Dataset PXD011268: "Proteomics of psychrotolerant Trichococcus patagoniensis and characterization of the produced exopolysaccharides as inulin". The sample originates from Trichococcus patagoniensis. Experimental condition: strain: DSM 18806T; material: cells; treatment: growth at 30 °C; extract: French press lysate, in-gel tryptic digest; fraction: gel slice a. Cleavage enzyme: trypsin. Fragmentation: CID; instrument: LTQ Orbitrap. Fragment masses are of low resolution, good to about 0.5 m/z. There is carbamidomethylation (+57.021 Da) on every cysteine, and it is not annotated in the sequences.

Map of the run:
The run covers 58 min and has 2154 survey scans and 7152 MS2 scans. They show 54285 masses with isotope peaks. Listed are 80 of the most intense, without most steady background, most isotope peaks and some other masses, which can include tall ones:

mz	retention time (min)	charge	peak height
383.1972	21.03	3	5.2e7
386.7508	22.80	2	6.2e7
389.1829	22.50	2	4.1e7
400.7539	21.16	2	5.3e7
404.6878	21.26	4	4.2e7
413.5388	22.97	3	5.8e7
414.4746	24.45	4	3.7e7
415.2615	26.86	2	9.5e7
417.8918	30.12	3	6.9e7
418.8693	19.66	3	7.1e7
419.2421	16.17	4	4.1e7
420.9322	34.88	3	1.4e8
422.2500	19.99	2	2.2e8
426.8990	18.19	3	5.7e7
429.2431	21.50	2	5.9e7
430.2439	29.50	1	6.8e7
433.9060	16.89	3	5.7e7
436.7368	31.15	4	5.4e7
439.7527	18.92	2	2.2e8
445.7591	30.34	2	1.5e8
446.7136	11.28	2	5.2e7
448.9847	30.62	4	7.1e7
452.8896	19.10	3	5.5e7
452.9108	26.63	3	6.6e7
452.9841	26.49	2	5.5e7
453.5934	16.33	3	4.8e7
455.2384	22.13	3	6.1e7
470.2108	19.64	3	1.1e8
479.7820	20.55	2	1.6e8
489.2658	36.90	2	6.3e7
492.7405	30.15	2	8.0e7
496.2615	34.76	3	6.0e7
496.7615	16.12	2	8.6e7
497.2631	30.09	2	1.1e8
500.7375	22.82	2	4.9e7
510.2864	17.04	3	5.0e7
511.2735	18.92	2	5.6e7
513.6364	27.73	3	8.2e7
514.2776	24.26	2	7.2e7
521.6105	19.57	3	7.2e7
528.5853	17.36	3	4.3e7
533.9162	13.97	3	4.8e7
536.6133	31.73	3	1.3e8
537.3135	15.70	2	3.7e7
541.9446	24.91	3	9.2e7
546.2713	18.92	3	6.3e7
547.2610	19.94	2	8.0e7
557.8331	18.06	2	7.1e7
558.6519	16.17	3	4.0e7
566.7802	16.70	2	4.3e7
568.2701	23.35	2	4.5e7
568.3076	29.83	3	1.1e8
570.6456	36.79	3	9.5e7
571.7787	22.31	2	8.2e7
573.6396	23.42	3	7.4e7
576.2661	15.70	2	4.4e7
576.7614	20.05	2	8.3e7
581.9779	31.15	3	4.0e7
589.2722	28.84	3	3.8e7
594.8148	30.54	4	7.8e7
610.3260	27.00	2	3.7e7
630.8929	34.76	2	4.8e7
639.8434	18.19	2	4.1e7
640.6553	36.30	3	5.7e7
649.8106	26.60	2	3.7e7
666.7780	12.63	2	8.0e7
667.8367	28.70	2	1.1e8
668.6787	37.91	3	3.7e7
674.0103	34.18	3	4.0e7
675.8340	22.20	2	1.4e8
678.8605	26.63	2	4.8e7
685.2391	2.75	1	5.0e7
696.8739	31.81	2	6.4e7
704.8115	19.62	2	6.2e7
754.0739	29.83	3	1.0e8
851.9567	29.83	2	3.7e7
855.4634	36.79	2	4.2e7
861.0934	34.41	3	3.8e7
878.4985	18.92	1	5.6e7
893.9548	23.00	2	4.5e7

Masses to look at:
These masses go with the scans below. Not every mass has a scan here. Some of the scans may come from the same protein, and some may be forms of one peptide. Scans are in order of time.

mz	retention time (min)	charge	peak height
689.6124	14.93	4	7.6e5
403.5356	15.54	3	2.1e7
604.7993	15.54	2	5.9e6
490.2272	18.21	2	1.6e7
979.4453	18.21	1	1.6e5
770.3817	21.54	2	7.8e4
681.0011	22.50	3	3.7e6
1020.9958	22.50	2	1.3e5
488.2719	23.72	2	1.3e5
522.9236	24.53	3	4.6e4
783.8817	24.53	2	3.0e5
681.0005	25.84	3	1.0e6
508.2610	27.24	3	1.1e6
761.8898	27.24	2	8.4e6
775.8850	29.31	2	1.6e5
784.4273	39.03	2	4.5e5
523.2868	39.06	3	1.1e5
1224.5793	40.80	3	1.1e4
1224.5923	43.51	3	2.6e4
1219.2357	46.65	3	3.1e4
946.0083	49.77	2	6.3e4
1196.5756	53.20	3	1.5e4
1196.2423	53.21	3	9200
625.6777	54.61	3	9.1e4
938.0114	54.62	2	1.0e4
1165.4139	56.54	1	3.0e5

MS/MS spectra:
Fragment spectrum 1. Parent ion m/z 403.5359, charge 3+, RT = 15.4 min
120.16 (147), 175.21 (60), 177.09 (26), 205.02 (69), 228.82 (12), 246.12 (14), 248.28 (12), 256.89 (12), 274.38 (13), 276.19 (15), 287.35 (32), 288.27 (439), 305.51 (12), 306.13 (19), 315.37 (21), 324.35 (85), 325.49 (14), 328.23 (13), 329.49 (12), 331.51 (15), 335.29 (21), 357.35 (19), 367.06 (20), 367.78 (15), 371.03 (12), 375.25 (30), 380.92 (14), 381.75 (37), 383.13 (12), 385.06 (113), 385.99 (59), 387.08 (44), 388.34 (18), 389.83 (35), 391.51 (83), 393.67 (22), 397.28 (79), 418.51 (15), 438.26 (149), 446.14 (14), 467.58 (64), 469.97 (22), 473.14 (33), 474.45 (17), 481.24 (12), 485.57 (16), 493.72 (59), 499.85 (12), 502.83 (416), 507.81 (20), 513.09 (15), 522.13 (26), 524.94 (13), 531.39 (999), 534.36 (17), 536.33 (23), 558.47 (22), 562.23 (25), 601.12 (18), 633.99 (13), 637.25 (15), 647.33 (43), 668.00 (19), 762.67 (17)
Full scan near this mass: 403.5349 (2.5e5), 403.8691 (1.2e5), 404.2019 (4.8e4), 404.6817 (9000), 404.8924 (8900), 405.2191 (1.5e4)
Peptide: FGELDNERTK
Confidence: near certain
Source protein: Phosphoribosylformylglycinamidine synthase subunit PurL (purL, A0A2T5IIH5)
Peak assignments:
- 531.39: y9^2
- 502.83: y8^2
- 438.26: y7^2
- 120.16: imm F
- 324.35: y5^2
- 205.02: b2
- 647.33: y5
- 381.75: y6^2
- 177.09: a2
- 562.23: b5

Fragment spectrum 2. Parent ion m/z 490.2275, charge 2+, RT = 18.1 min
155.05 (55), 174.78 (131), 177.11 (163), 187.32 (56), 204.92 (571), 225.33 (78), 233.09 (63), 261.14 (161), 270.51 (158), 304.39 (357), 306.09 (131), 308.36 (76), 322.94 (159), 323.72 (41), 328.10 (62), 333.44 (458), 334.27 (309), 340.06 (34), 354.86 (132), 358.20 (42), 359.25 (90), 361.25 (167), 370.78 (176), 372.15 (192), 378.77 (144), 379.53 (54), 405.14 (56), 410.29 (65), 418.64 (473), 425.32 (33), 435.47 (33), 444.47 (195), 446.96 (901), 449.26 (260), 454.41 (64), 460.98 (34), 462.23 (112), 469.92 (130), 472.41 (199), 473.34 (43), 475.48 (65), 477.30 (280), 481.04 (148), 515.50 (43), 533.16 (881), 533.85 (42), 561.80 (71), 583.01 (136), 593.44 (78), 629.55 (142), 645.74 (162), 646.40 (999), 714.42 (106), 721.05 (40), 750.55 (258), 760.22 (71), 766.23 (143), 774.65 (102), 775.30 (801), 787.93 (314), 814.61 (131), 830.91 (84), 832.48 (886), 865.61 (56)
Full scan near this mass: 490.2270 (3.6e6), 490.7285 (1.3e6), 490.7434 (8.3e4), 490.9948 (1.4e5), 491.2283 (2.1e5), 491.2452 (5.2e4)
Peptide: FGELDNER
Confidence: near certain
Source protein: Phosphoribosylformylglycinamidine synthase subunit PurL (purL, A0A2T5IIH5)
Peak assignments:
- 646.40: y5
- 832.48: y7
- 533.16: y4
- 775.30: y6
- 204.92: b2
- 304.39: y2
- 177.11: a2
- 306.09: a3
- 187.32: b2-18

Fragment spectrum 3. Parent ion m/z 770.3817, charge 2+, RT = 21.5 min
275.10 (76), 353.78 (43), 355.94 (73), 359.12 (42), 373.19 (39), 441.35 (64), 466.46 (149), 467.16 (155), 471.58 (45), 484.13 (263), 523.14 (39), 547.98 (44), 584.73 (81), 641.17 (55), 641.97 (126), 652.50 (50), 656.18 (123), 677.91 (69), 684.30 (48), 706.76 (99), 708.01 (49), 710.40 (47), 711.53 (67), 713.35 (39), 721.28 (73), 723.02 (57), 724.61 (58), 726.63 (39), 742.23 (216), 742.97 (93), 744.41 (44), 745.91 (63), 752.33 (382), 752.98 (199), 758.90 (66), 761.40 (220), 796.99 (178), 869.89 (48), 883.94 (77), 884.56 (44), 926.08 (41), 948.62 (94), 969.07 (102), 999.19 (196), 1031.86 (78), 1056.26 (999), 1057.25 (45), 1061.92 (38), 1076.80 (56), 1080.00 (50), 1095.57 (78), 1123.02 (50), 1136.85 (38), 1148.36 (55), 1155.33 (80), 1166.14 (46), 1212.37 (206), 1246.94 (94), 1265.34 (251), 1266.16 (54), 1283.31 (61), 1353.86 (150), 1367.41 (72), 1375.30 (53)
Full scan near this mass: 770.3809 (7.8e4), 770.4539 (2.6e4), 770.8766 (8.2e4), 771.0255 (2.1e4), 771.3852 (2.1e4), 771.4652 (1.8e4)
Peptide: GQAAGVGN(+0.98)SIM(+15.99)YVGAK
Confidence: near certain
Source protein: Phosphoribosylformylglycinamidine synthase subunit PurL (purL, A0A2T5IIH5)
Peak assignments:
- 1056.26: y10
- 484.13: b6
- 1265.34: b13
- 761.40: precursor-18^2
- 742.23: y15^2
- 1212.37: y12
- 999.19: y9
- 796.99: y7
- 467.16: b6-17
- 641.97: y13^2
- 656.18: b8
- 742.97: b9
- 1155.33: y11
- 275.10: y3
- 355.94: y4-18
- 1283.31: y13
- 1148.36: b12-18
- 1266.16: b13 13C
- 1375.30: b15-18
- 684.30: y6
- 1166.14: b12
- 1057.25: y10 13C
- 523.14: b7-18

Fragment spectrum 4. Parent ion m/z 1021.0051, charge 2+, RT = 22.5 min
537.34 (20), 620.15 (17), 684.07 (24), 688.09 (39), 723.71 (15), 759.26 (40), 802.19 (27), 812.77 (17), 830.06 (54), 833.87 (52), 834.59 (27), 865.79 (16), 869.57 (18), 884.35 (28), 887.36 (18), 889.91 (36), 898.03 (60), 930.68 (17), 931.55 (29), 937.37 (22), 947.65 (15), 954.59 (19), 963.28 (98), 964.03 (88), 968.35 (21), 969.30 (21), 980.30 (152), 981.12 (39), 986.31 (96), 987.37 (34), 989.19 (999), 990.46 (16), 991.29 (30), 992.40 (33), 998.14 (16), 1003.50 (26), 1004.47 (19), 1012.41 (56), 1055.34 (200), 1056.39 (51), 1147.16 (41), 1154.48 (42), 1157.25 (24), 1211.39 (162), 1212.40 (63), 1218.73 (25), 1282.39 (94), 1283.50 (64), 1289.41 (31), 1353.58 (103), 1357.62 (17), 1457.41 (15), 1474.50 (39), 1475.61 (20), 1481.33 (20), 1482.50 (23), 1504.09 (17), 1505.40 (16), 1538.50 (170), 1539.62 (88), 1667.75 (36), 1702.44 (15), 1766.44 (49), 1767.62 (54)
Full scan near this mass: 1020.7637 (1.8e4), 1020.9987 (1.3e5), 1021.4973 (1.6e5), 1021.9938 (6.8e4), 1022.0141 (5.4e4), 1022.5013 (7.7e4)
Against scan 3, the neutral mass is about 501.25 Da heavier. Shared peaks include scan 3's y6. Moved by the same mass: that scan's b8 to 1157.25 (b12 here), b12 to 1667.75 (b16 here), b13 to 1766.44 (b17 here).
Peptide: DMQKGQAAGVGNSIM(+15.99)YVGAK
Confidence: near certain
Source protein: Phosphoribosylformylglycinamidine synthase subunit PurL (purL, A0A2T5IIH5)
Peak assignments:
- 1055.34: y10
- 1538.50: y16
- 1211.39: y12
- 980.30: y9-18
- 1353.58: y14
- 963.28: y19^2
- 986.31: b10
- 1282.39: y13
- 1539.62: y16 13C
- 1283.50: y13 13C
- 1212.40: y12 13C
- 898.03: y18^2
- 830.06: b8
- 1767.62: b17 13C
- 833.87: y17^2
- 1056.39: y10 13C
- 1766.44: b17
- 1154.48: y11
- 759.26: b7
- 981.12: y9-18 13C
- 688.09: b6
- 1667.75: b16
- 987.37: b10 13C
- 884.35: y8
- 802.19: a8
- 684.07: y6
- 1157.25: b12
- 968.35: b10-18
- 537.34: y5

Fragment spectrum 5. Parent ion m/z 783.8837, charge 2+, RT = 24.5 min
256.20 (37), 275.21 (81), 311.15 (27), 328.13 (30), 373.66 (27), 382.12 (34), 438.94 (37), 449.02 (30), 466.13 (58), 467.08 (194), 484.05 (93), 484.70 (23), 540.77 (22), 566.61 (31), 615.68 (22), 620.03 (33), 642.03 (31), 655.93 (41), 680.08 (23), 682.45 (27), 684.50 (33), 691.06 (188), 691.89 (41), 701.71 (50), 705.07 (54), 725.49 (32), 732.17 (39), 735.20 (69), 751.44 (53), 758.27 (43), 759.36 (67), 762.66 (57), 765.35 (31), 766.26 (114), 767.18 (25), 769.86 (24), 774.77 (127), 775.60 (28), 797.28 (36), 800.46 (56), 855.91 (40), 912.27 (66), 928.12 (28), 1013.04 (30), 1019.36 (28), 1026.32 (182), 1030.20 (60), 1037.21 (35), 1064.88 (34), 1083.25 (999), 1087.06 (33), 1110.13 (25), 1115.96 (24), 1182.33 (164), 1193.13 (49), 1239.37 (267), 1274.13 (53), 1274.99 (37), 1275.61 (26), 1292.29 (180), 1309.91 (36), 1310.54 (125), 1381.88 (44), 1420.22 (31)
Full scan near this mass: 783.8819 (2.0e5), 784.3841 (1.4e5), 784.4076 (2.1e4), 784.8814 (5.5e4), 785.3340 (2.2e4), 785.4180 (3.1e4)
Compared with scan 3, this peptide measures about 27.00 Da heavier. The peaks in common include that scan's b6, y3 and y7. Shifted by that mass: scan 3's b13 to 1292.29, y9 to 1026.32, y10 to 1083.25, y11 to 1182.33, y12 to 1239.37.
Peptide: GQAAGVGNS(+27.99)IM(+15.99)YVGAK
Confidence: very likely
Source protein: Phosphoribosylformylglycinamidine synthase subunit PurL (purL, A0A2T5IIH5)
Peak assignments:
- 1083.25: y10
- 1239.37: y12
- 467.08: b6-17
- 691.06: y14^2
- 1026.32: y9
- 1292.29: b13
- 1182.33: y11
- 774.77: precursor-18^2
- 1310.54: y13
- 484.05: b6
- 275.21: y3
- 912.27: y8
- 1030.20: b11
- 466.13: b6-18
- 797.28: y7
- 328.13: b4

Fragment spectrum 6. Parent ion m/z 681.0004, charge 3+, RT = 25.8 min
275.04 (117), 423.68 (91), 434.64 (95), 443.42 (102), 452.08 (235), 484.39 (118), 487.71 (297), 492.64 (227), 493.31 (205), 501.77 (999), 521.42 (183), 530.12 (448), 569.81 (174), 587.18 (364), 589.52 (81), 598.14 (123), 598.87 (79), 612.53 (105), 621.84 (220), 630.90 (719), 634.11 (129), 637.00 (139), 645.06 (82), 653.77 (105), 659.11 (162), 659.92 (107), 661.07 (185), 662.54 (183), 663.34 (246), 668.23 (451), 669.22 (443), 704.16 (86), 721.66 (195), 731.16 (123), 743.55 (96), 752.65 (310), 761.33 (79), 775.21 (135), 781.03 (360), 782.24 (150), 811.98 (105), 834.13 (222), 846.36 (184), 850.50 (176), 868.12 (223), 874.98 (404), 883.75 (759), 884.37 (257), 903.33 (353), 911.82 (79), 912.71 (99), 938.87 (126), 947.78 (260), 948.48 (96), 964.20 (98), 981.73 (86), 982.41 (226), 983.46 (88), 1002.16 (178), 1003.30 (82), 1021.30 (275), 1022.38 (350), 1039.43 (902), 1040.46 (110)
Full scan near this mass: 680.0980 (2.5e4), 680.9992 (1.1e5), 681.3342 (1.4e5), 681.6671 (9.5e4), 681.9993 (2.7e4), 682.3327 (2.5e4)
Peptide: DM(+15.99)QKGQAAGVGNSIMYVGAK
Confidence: near certain
Source protein: Phosphoribosylformylglycinamidine synthase subunit PurL (purL, A0A2T5IIH5)
Peak assignments:
- 501.77: b10^2
- 1039.43: y10
- 883.75: b17^2
- 630.90: b13^2
- 668.23: y6
- 530.12: b11^2
- 874.98: b17-18^2
- 587.18: b12^2
- 903.33: b9
- 752.65: b15^2
- 947.78: b19^2
- 452.08: b9^2
- 492.64: b10-18^2
- 982.41: y9
- 621.84: b13-18^2
- 846.36: b8
- 569.81: y11^2
- 775.21: b7
- 938.87: b19-18^2
- 598.14: y12^2
- 275.04: y3
- 1040.46: y10 13C
- 434.64: y8^2
- 423.68: b8^2
- 983.46: y9 13C
- 704.16: b6

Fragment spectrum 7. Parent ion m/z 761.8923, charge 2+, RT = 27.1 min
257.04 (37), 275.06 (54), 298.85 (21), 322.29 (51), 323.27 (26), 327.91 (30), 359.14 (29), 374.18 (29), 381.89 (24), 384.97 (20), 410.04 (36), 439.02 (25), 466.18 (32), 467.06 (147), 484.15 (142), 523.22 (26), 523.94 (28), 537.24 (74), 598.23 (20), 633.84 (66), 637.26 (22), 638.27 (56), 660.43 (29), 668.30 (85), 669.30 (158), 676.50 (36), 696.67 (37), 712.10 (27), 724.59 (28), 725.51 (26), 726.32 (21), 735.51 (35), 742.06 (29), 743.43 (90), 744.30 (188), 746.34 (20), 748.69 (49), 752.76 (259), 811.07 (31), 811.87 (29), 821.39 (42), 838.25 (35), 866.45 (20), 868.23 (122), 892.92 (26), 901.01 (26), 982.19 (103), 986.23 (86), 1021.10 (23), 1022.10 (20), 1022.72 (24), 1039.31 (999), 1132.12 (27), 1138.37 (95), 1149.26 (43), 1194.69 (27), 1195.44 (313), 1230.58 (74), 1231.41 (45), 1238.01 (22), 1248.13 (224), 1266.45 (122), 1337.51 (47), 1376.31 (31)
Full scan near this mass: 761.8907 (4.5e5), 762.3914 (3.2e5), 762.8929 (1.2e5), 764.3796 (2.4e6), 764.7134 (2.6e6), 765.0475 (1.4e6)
Against scan 3, this peptide measures about 16.98 Da lighter. Shared peaks include that scan's b6 and y3. Moved by the same mass: scan 3's b12 to 1149.26, y9 to 982.19, y10 to 1039.31, y11 to 1138.37, y12 to 1195.44.
Peptide: GQAAGVGNSIMYVGAK
Confidence: near certain
Source protein: Phosphoribosylformylglycinamidine synthase subunit PurL (purL, A0A2T5IIH5)
Peak assignments:
- 1039.31: y10
- 1195.44: y12
- 752.76: precursor-18^2
- 669.30: y14^2
- 467.06: b6-17
- 484.15: b6
- 868.23: y8
- 1266.45: y13
- 982.19: y9
- 1138.37: y11
- 986.23: b11
- 668.30: y6
- 537.24: y5
- 633.84: y13^2
- 275.06: y3
- 1337.51: y14
- 1149.26: b12
- 838.25: b10-17
- 466.18: b6-18
- 1376.31: b15
- 327.91: b4
- 742.06: b9
- 374.18: y4
- 523.94: b7-17
- 523.22: b7-18
- 637.26: b8-18
- 598.23: y12^2
- 384.97: b5

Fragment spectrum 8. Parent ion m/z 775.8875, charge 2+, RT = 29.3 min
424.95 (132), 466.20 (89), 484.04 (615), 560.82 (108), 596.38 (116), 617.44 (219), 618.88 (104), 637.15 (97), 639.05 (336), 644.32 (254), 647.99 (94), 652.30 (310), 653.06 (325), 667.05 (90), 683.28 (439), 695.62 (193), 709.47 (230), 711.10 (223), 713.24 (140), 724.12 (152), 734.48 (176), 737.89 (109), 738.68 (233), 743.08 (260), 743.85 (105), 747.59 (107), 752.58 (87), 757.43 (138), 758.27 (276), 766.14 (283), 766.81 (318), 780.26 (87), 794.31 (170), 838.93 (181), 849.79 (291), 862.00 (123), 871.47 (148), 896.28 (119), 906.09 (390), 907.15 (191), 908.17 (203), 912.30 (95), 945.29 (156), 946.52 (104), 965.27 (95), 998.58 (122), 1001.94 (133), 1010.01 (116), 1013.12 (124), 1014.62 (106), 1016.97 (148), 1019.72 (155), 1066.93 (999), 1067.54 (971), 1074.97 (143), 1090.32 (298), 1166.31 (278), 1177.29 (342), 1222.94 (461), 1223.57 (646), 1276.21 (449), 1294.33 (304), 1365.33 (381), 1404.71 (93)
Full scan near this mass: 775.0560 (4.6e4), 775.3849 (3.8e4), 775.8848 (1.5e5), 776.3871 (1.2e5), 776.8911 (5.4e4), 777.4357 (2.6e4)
Against scan 5, the neutral mass is about 15.99 Da lighter. Shared peaks include that scan's b6. Moved by the same mass: scan 5's b13 to 1276.21, y8 to 896.28, y10 to 1067.54, y11 to 1166.31, y12 to 1223.57.
Peptide: GQAAGVGNS(+27.99)IMYVGAK
Confidence: likely
Source protein: Phosphoribosylformylglycinamidine synthase subunit PurL (purL, A0A2T5IIH5), if the peptide is right
Peak assignments:
- 1067.54: y10
- 1223.57: y12
- 484.04: b6
- 1276.21: b13
- 683.28: y14^2
- 1365.33: y14
- 1177.29: b12
- 766.81: precursor-18^2
- 1294.33: y13
- 1166.31: y11
- 896.28: y8
- 637.15: b8-18

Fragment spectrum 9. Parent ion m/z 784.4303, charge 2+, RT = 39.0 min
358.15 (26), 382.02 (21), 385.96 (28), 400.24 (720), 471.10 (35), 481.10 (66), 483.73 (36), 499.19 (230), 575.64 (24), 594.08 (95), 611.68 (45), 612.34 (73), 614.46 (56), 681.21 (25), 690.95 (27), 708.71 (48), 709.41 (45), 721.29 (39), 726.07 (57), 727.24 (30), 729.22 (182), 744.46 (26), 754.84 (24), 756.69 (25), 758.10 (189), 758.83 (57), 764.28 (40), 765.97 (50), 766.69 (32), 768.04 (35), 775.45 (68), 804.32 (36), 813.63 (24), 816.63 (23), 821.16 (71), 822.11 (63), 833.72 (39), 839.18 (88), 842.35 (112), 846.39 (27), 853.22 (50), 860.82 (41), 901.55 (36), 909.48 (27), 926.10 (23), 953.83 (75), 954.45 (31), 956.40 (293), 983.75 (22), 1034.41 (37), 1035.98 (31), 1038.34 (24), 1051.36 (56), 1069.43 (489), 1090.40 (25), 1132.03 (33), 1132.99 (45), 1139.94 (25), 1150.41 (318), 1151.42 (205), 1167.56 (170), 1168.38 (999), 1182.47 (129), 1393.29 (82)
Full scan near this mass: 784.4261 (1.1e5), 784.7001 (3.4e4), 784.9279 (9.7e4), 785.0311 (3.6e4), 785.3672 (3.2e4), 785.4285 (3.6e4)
Peptide: AGSGLLLNLDDVPQR
Confidence: near certain
Source protein: Phosphoribosylformylglycinamidine synthase subunit PurL (purL, A0A2T5IIH5)
Peak assignments:
- 1168.38: b12
- 400.24: y3
- 1069.43: y9
- 1150.41: b12-18
- 956.40: y8
- 499.19: y4 or b6
- 1151.42: b12-18 13C
- 729.22: y6
- 1182.47: y10
- 842.35: y7
- 594.08: b7-18
- 839.18: b9
- 612.34: b7
- 709.41: b8-17
- 471.10: a6
- 954.45: b10
- 385.96: b5
- 358.15: a5
- 382.02: y3-18

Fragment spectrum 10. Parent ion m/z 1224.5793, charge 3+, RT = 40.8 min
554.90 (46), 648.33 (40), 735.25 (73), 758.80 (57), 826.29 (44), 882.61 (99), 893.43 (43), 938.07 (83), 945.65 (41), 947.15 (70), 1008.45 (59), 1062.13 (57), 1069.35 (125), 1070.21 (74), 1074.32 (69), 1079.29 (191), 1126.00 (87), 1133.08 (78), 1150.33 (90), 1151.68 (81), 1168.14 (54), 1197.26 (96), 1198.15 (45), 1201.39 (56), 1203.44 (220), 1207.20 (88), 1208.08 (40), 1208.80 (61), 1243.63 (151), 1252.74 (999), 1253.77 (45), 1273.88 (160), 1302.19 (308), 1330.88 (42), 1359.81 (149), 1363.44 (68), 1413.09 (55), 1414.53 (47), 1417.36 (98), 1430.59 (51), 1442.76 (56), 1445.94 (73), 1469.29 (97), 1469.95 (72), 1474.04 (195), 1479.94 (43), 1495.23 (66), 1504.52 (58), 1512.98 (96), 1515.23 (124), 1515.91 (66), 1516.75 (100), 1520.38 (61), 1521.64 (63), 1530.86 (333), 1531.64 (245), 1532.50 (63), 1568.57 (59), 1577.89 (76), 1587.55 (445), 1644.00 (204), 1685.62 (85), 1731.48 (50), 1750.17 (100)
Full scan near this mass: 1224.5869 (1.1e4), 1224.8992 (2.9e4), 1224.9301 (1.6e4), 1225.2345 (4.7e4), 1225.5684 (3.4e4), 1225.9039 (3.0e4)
Peptide: AGSGLLLNLDDVPQRETEM(+15.99)TPYEM(+15.99)MLSESQER
Confidence: toss-up
Other possibilities: AGSGLLLNLDDVPQRETEM(+15.99)TPYEMM(+15.99)LSESQER [toss-up]; AGSGLLLNLDDVPQRETEMTPYEM(+15.99)M(+15.99)LSESQER [long shot]
Source protein: Phosphoribosylformylglycinamidine synthase subunit PurL (purL, A0A2T5IIH5)
Peak assignments under the best match:
- 1252.74: y20^2
- 1587.55: y26^2
- 1530.86: y25^2
- 1302.19: y21^2
- 1644.00: y27^2
- 1474.04: y24^2
- 1079.29: b20^2
- 1273.88: b23^2
- 1243.63: y20-18^2 or y20-17^2
- 1359.81: y22^2
- 1069.35: b11
- 1515.23: y12
- 882.61: y14^2
- 1417.36: y23^2
- 1469.29: b26^2
- 1512.98: b27^2
- 1150.33: b12-18
- 1126.00: y9
- 1577.89: y26-18^2
- 1070.21: b11 13C
- 1208.80: b22^2
- 1168.14: b12
- 945.65: b18-18^2

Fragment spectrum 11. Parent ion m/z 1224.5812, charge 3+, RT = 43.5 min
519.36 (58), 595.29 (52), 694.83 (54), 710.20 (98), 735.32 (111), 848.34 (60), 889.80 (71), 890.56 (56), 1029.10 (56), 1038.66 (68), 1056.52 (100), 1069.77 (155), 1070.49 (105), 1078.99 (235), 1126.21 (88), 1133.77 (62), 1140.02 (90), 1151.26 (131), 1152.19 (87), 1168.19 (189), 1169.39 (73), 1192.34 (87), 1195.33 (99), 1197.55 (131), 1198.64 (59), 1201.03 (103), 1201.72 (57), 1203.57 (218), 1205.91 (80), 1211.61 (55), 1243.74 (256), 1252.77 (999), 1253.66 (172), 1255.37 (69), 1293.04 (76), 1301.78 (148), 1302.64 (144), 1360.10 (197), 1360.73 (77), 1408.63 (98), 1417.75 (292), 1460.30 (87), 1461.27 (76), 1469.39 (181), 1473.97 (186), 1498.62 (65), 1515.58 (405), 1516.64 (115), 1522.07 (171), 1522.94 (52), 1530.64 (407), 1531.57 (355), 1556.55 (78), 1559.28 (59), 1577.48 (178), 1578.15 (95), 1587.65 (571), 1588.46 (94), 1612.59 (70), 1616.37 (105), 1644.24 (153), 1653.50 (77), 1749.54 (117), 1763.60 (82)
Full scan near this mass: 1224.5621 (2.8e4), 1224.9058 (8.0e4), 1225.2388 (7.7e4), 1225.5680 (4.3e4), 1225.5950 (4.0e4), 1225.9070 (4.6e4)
Peptide: AGSGLLLNLDDVPQRETEM(+15.99)TPYEM(+15.99)MLSESQER
Confidence: toss-up
Other possibilities: AGSGLLLNLDDVPQRETEM(+15.99)TPYEMM(+15.99)LSESQER [toss-up]
Source protein: Phosphoribosylformylglycinamidine synthase subunit PurL (purL, A0A2T5IIH5)
Peak assignments under the best match:
- 1252.77: y20^2
- 1587.65: y26^2
- 1530.64: y25^2
- 1515.58: y12
- 1243.74: y20-18^2
- 1078.99: b20^2
- 1473.97: y24^2
- 1469.39: b26^2
- 1577.48: b28^2
- 1644.24: y27^2
- 1749.54: b31^2
- 1516.64: y12 13C
- 735.32: y6
- 1070.49: b20-17^2 or b20-18^2
- 1578.15: y26-18^2
- 1140.02: y18^2
- 1460.30: b26-18^2
- 1763.60: y14
- 1293.04: y21-18^2
- 1255.37: y10
- 1498.62: y12-17
- 848.34: y7
- 519.36: y4

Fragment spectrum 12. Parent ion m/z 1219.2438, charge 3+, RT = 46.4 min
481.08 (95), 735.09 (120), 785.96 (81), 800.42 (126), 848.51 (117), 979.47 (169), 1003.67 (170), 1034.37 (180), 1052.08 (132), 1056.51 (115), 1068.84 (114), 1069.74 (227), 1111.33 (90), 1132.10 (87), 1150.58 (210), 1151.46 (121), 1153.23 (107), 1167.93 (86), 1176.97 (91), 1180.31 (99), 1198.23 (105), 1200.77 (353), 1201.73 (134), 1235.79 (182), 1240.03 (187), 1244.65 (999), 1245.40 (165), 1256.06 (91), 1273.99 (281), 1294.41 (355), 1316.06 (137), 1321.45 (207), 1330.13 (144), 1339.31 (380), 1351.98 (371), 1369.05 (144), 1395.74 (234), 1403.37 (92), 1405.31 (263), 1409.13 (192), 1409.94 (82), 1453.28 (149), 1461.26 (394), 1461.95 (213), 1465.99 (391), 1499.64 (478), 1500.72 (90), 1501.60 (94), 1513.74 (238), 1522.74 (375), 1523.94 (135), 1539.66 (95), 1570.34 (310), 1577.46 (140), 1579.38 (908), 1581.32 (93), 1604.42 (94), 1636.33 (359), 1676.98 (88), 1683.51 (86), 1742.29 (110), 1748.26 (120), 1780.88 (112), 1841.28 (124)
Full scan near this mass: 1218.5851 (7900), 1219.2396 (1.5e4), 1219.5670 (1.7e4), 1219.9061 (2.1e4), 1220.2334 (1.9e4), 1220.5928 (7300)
Peptide: AGSGLLLNLDDVPQRETEM(+15.99)TPYEMMLSESQER
Confidence: near certain
Source protein: Phosphoribosylformylglycinamidine synthase subunit PurL (purL, A0A2T5IIH5)
Peak assignments:
- 1244.65: y20^2
- 1579.38: y26^2
- 1499.64: y12
- 1461.26: b26^2
- 1465.99: y24^2
- 1339.31: b24^2
- 1522.74: y25^2
- 1351.98: y22^2
- 1294.41: y21^2
- 1570.34: y26-18^2
- 1273.99: b23^2
- 1395.74: b25-18^2
- 1069.74: b11
- 1409.13: y23^2
- 1235.79: y20-18^2
- 979.47: y8
- 848.51: y7
- 1176.97: y30^3
- 1500.72: y12 13C
- 1676.98: b30^2
- 1132.10: y18^2
- 1683.51: y28-18^2

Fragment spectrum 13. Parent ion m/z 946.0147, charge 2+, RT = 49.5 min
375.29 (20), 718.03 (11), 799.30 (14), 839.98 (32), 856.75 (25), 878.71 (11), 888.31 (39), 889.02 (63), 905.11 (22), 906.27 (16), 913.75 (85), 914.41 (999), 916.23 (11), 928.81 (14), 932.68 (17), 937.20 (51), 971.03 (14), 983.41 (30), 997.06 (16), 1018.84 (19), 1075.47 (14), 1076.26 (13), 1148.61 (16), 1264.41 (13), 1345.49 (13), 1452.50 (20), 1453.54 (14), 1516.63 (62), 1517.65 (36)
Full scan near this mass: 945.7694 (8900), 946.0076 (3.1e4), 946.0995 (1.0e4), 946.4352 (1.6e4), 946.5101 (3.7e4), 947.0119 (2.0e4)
Peptide: DIFSM(+15.99)GARPIAILDSLR
Confidence: toss-up
Source protein: Phosphoribosylformylglycinamidine synthase subunit PurL (purL, A0A2T5IIH5), if the peptide is right
Peak assignments:
- 1516.63: b14
- 937.20: precursor-18^2
- 888.31: y16^2
- 1517.65: b14 13C
- 375.29: y3

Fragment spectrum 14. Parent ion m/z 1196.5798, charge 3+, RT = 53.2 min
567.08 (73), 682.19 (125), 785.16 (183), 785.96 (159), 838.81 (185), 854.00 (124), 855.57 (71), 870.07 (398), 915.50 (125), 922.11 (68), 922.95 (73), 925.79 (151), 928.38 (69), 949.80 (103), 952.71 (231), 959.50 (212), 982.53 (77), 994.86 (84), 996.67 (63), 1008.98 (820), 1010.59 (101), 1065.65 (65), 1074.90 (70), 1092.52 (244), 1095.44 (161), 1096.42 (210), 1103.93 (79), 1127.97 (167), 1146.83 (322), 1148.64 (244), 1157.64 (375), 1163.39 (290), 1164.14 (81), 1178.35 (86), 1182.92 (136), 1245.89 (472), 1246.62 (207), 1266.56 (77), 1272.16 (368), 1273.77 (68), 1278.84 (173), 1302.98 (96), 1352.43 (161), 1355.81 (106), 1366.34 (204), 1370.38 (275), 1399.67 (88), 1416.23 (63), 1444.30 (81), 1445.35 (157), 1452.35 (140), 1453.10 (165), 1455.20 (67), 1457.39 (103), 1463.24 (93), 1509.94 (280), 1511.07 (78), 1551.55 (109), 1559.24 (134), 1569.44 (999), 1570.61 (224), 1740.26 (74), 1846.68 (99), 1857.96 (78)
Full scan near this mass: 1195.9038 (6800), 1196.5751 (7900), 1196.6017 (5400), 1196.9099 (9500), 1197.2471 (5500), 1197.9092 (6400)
Peptide: HIFEEVVAGISGYGNCIGIPTVGGETVFDPCYK with an M+2 precursor
Confidence: near certain
Source protein: Phosphoribosylformylglycinamidine synthase subunit PurL (purL, A0A2T5IIH5)
Peak assignments:
- 1569.44: y14
- 1008.98: b19^2
- 1245.89: y23^2
- 870.07: y16^2
- 1157.64: b22^2
- 1272.16: y11
- 1509.94: b29^2
- 1092.52: y20^2
- 1148.64: b22-18^2
- 952.71: b18^2
- 1570.61: y14 13C
- 1366.34: y26^2
- 785.16: y14^2
- 1278.84: b25^2
- 1453.10: b28^2
- 1095.44: b10
- 1559.24: b30^2
- 682.19: y5
- 1551.55: y14-18
- 1846.68: b17
- 1302.98: y24^2
- 982.53: b9
- 567.08: y4
- 928.38: y7
- 1416.23: y27^2

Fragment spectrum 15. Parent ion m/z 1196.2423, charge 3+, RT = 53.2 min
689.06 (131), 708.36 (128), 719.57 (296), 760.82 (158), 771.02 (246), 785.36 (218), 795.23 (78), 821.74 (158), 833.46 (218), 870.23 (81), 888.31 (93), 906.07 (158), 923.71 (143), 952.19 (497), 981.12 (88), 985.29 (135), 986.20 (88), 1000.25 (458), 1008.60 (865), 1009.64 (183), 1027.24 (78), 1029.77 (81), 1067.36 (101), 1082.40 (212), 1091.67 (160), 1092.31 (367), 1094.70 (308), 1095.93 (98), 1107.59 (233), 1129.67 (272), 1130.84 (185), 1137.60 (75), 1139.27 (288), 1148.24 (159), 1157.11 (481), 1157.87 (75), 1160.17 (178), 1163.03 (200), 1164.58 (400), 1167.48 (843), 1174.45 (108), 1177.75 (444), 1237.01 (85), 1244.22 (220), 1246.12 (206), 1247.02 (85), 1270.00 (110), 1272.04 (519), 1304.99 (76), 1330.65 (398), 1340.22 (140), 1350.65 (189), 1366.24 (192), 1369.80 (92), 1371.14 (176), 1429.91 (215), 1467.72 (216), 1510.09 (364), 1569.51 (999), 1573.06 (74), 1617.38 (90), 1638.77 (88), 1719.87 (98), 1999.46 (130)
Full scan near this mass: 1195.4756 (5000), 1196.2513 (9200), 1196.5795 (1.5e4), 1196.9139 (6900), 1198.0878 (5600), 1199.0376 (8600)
Peptide: HIFEEVVAGISGYGNCIGIPTVGGETVFDPCYK with an M+1 precursor
Confidence: very likely
Source protein: Phosphoribosylformylglycinamidine synthase subunit PurL (purL, A0A2T5IIH5)
Peak assignments:
- 1569.51: y14
- 952.19: b18^2
- 1000.25: b19-18^2
- 1164.58: b11-18
- 1092.31: y20^2
- 1510.09: b29^2
- 785.36: y14^2
- 1246.12: y23^2
- 1174.45: y21^2
- 1638.77: b31^2
- 870.23: y16^2

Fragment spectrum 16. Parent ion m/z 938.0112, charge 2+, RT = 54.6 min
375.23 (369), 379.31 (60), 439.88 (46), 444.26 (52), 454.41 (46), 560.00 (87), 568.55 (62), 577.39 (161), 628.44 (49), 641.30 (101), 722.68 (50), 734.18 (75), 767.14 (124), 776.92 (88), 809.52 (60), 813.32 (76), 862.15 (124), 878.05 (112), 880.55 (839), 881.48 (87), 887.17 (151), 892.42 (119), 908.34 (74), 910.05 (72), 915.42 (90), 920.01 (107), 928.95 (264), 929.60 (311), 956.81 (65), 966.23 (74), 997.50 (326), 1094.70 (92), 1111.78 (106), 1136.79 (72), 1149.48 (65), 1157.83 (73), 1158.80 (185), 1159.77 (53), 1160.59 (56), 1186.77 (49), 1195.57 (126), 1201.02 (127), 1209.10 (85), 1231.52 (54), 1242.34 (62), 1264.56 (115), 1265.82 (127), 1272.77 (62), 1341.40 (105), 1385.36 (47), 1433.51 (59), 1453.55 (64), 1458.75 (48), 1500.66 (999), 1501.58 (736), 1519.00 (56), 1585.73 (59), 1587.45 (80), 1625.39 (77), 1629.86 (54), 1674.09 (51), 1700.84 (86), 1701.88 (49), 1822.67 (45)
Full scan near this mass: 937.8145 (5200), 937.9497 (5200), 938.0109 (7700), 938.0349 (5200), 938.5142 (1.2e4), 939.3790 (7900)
Peptide: DIFSMGARPIAILDSLR
Confidence: near certain
Source protein: Phosphoribosylformylglycinamidine synthase subunit PurL (purL, A0A2T5IIH5)
Peak assignments:
- 1500.66: b14
- 880.55: y16^2
- 1501.58: b14 13C
- 375.23: y3
- 997.50: y9
- 928.95: precursor-18^2
- 577.39: y10^2
- 1264.56: y12-17
- 641.30: y12^2
- 1700.84: b16
- 1272.77: b12
- 1629.86: y15-17
- 1701.88: b16 13C

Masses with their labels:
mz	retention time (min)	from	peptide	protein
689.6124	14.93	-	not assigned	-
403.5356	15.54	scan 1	FGELDNERTK	purL
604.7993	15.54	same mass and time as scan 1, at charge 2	FGELDNERTK	purL
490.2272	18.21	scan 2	FGELDNER	purL
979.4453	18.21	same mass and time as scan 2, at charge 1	FGELDNER	purL
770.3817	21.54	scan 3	GQAAGVGN(+0.98)SIM(+15.99)YVGAK	purL
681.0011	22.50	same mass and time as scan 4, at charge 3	DMQKGQAAGVGNSIM(+15.99)YVGAK	purL
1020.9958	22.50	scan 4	DMQKGQAAGVGNSIM(+15.99)YVGAK	purL
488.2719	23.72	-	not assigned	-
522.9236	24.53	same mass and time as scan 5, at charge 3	GQAAGVGNS(+27.99)IM(+15.99)YVGAK	purL
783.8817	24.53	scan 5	GQAAGVGNS(+27.99)IM(+15.99)YVGAK	purL
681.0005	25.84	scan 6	DM(+15.99)QKGQAAGVGNSIMYVGAK	purL
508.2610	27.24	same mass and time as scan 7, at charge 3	GQAAGVGNSIMYVGAK	purL
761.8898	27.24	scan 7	GQAAGVGNSIMYVGAK	purL
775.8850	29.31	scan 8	GQAAGVGNS(+27.99)IMYVGAK (uncertain)	purL, if the peptide is right
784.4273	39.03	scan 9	AGSGLLLNLDDVPQR	purL
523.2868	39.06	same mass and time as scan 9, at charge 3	AGSGLLLNLDDVPQR	purL
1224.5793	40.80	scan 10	AGSGLLLNLDDVPQRETEM(+15.99)TPYEM(+15.99)MLSESQER (site uncertain)	purL
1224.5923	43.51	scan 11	AGSGLLLNLDDVPQRETEM(+15.99)TPYEM(+15.99)MLSESQER (site uncertain)	purL
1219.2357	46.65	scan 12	AGSGLLLNLDDVPQRETEM(+15.99)TPYEMMLSESQER	purL
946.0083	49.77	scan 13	DIFSM(+15.99)GARPIAILDSLR (uncertain)	purL, if the peptide is right
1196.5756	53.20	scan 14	HIFEEVVAGISGYGNCIGIPTVGGETVFDPCYK with an M+2 precursor	purL
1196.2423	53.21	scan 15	HIFEEVVAGISGYGNCIGIPTVGGETVFDPCYK with an M+1 precursor	purL
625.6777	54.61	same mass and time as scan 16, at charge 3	DIFSMGARPIAILDSLR	purL
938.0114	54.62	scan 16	DIFSMGARPIAILDSLR	purL
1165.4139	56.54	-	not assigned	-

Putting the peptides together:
- Scans 1, 2, 3, 4, 5, 6, 7, 9, 10, 11, 12, 14, 15 and 16: 8 peptides of Phosphoribosylformylglycinamidine synthase subunit PurL (purL, A0A2T5IIH5). These scans cover residues 122-181, 198-217 and 292-323 of its 742 residues. Scans 8 and 13 may belong here too.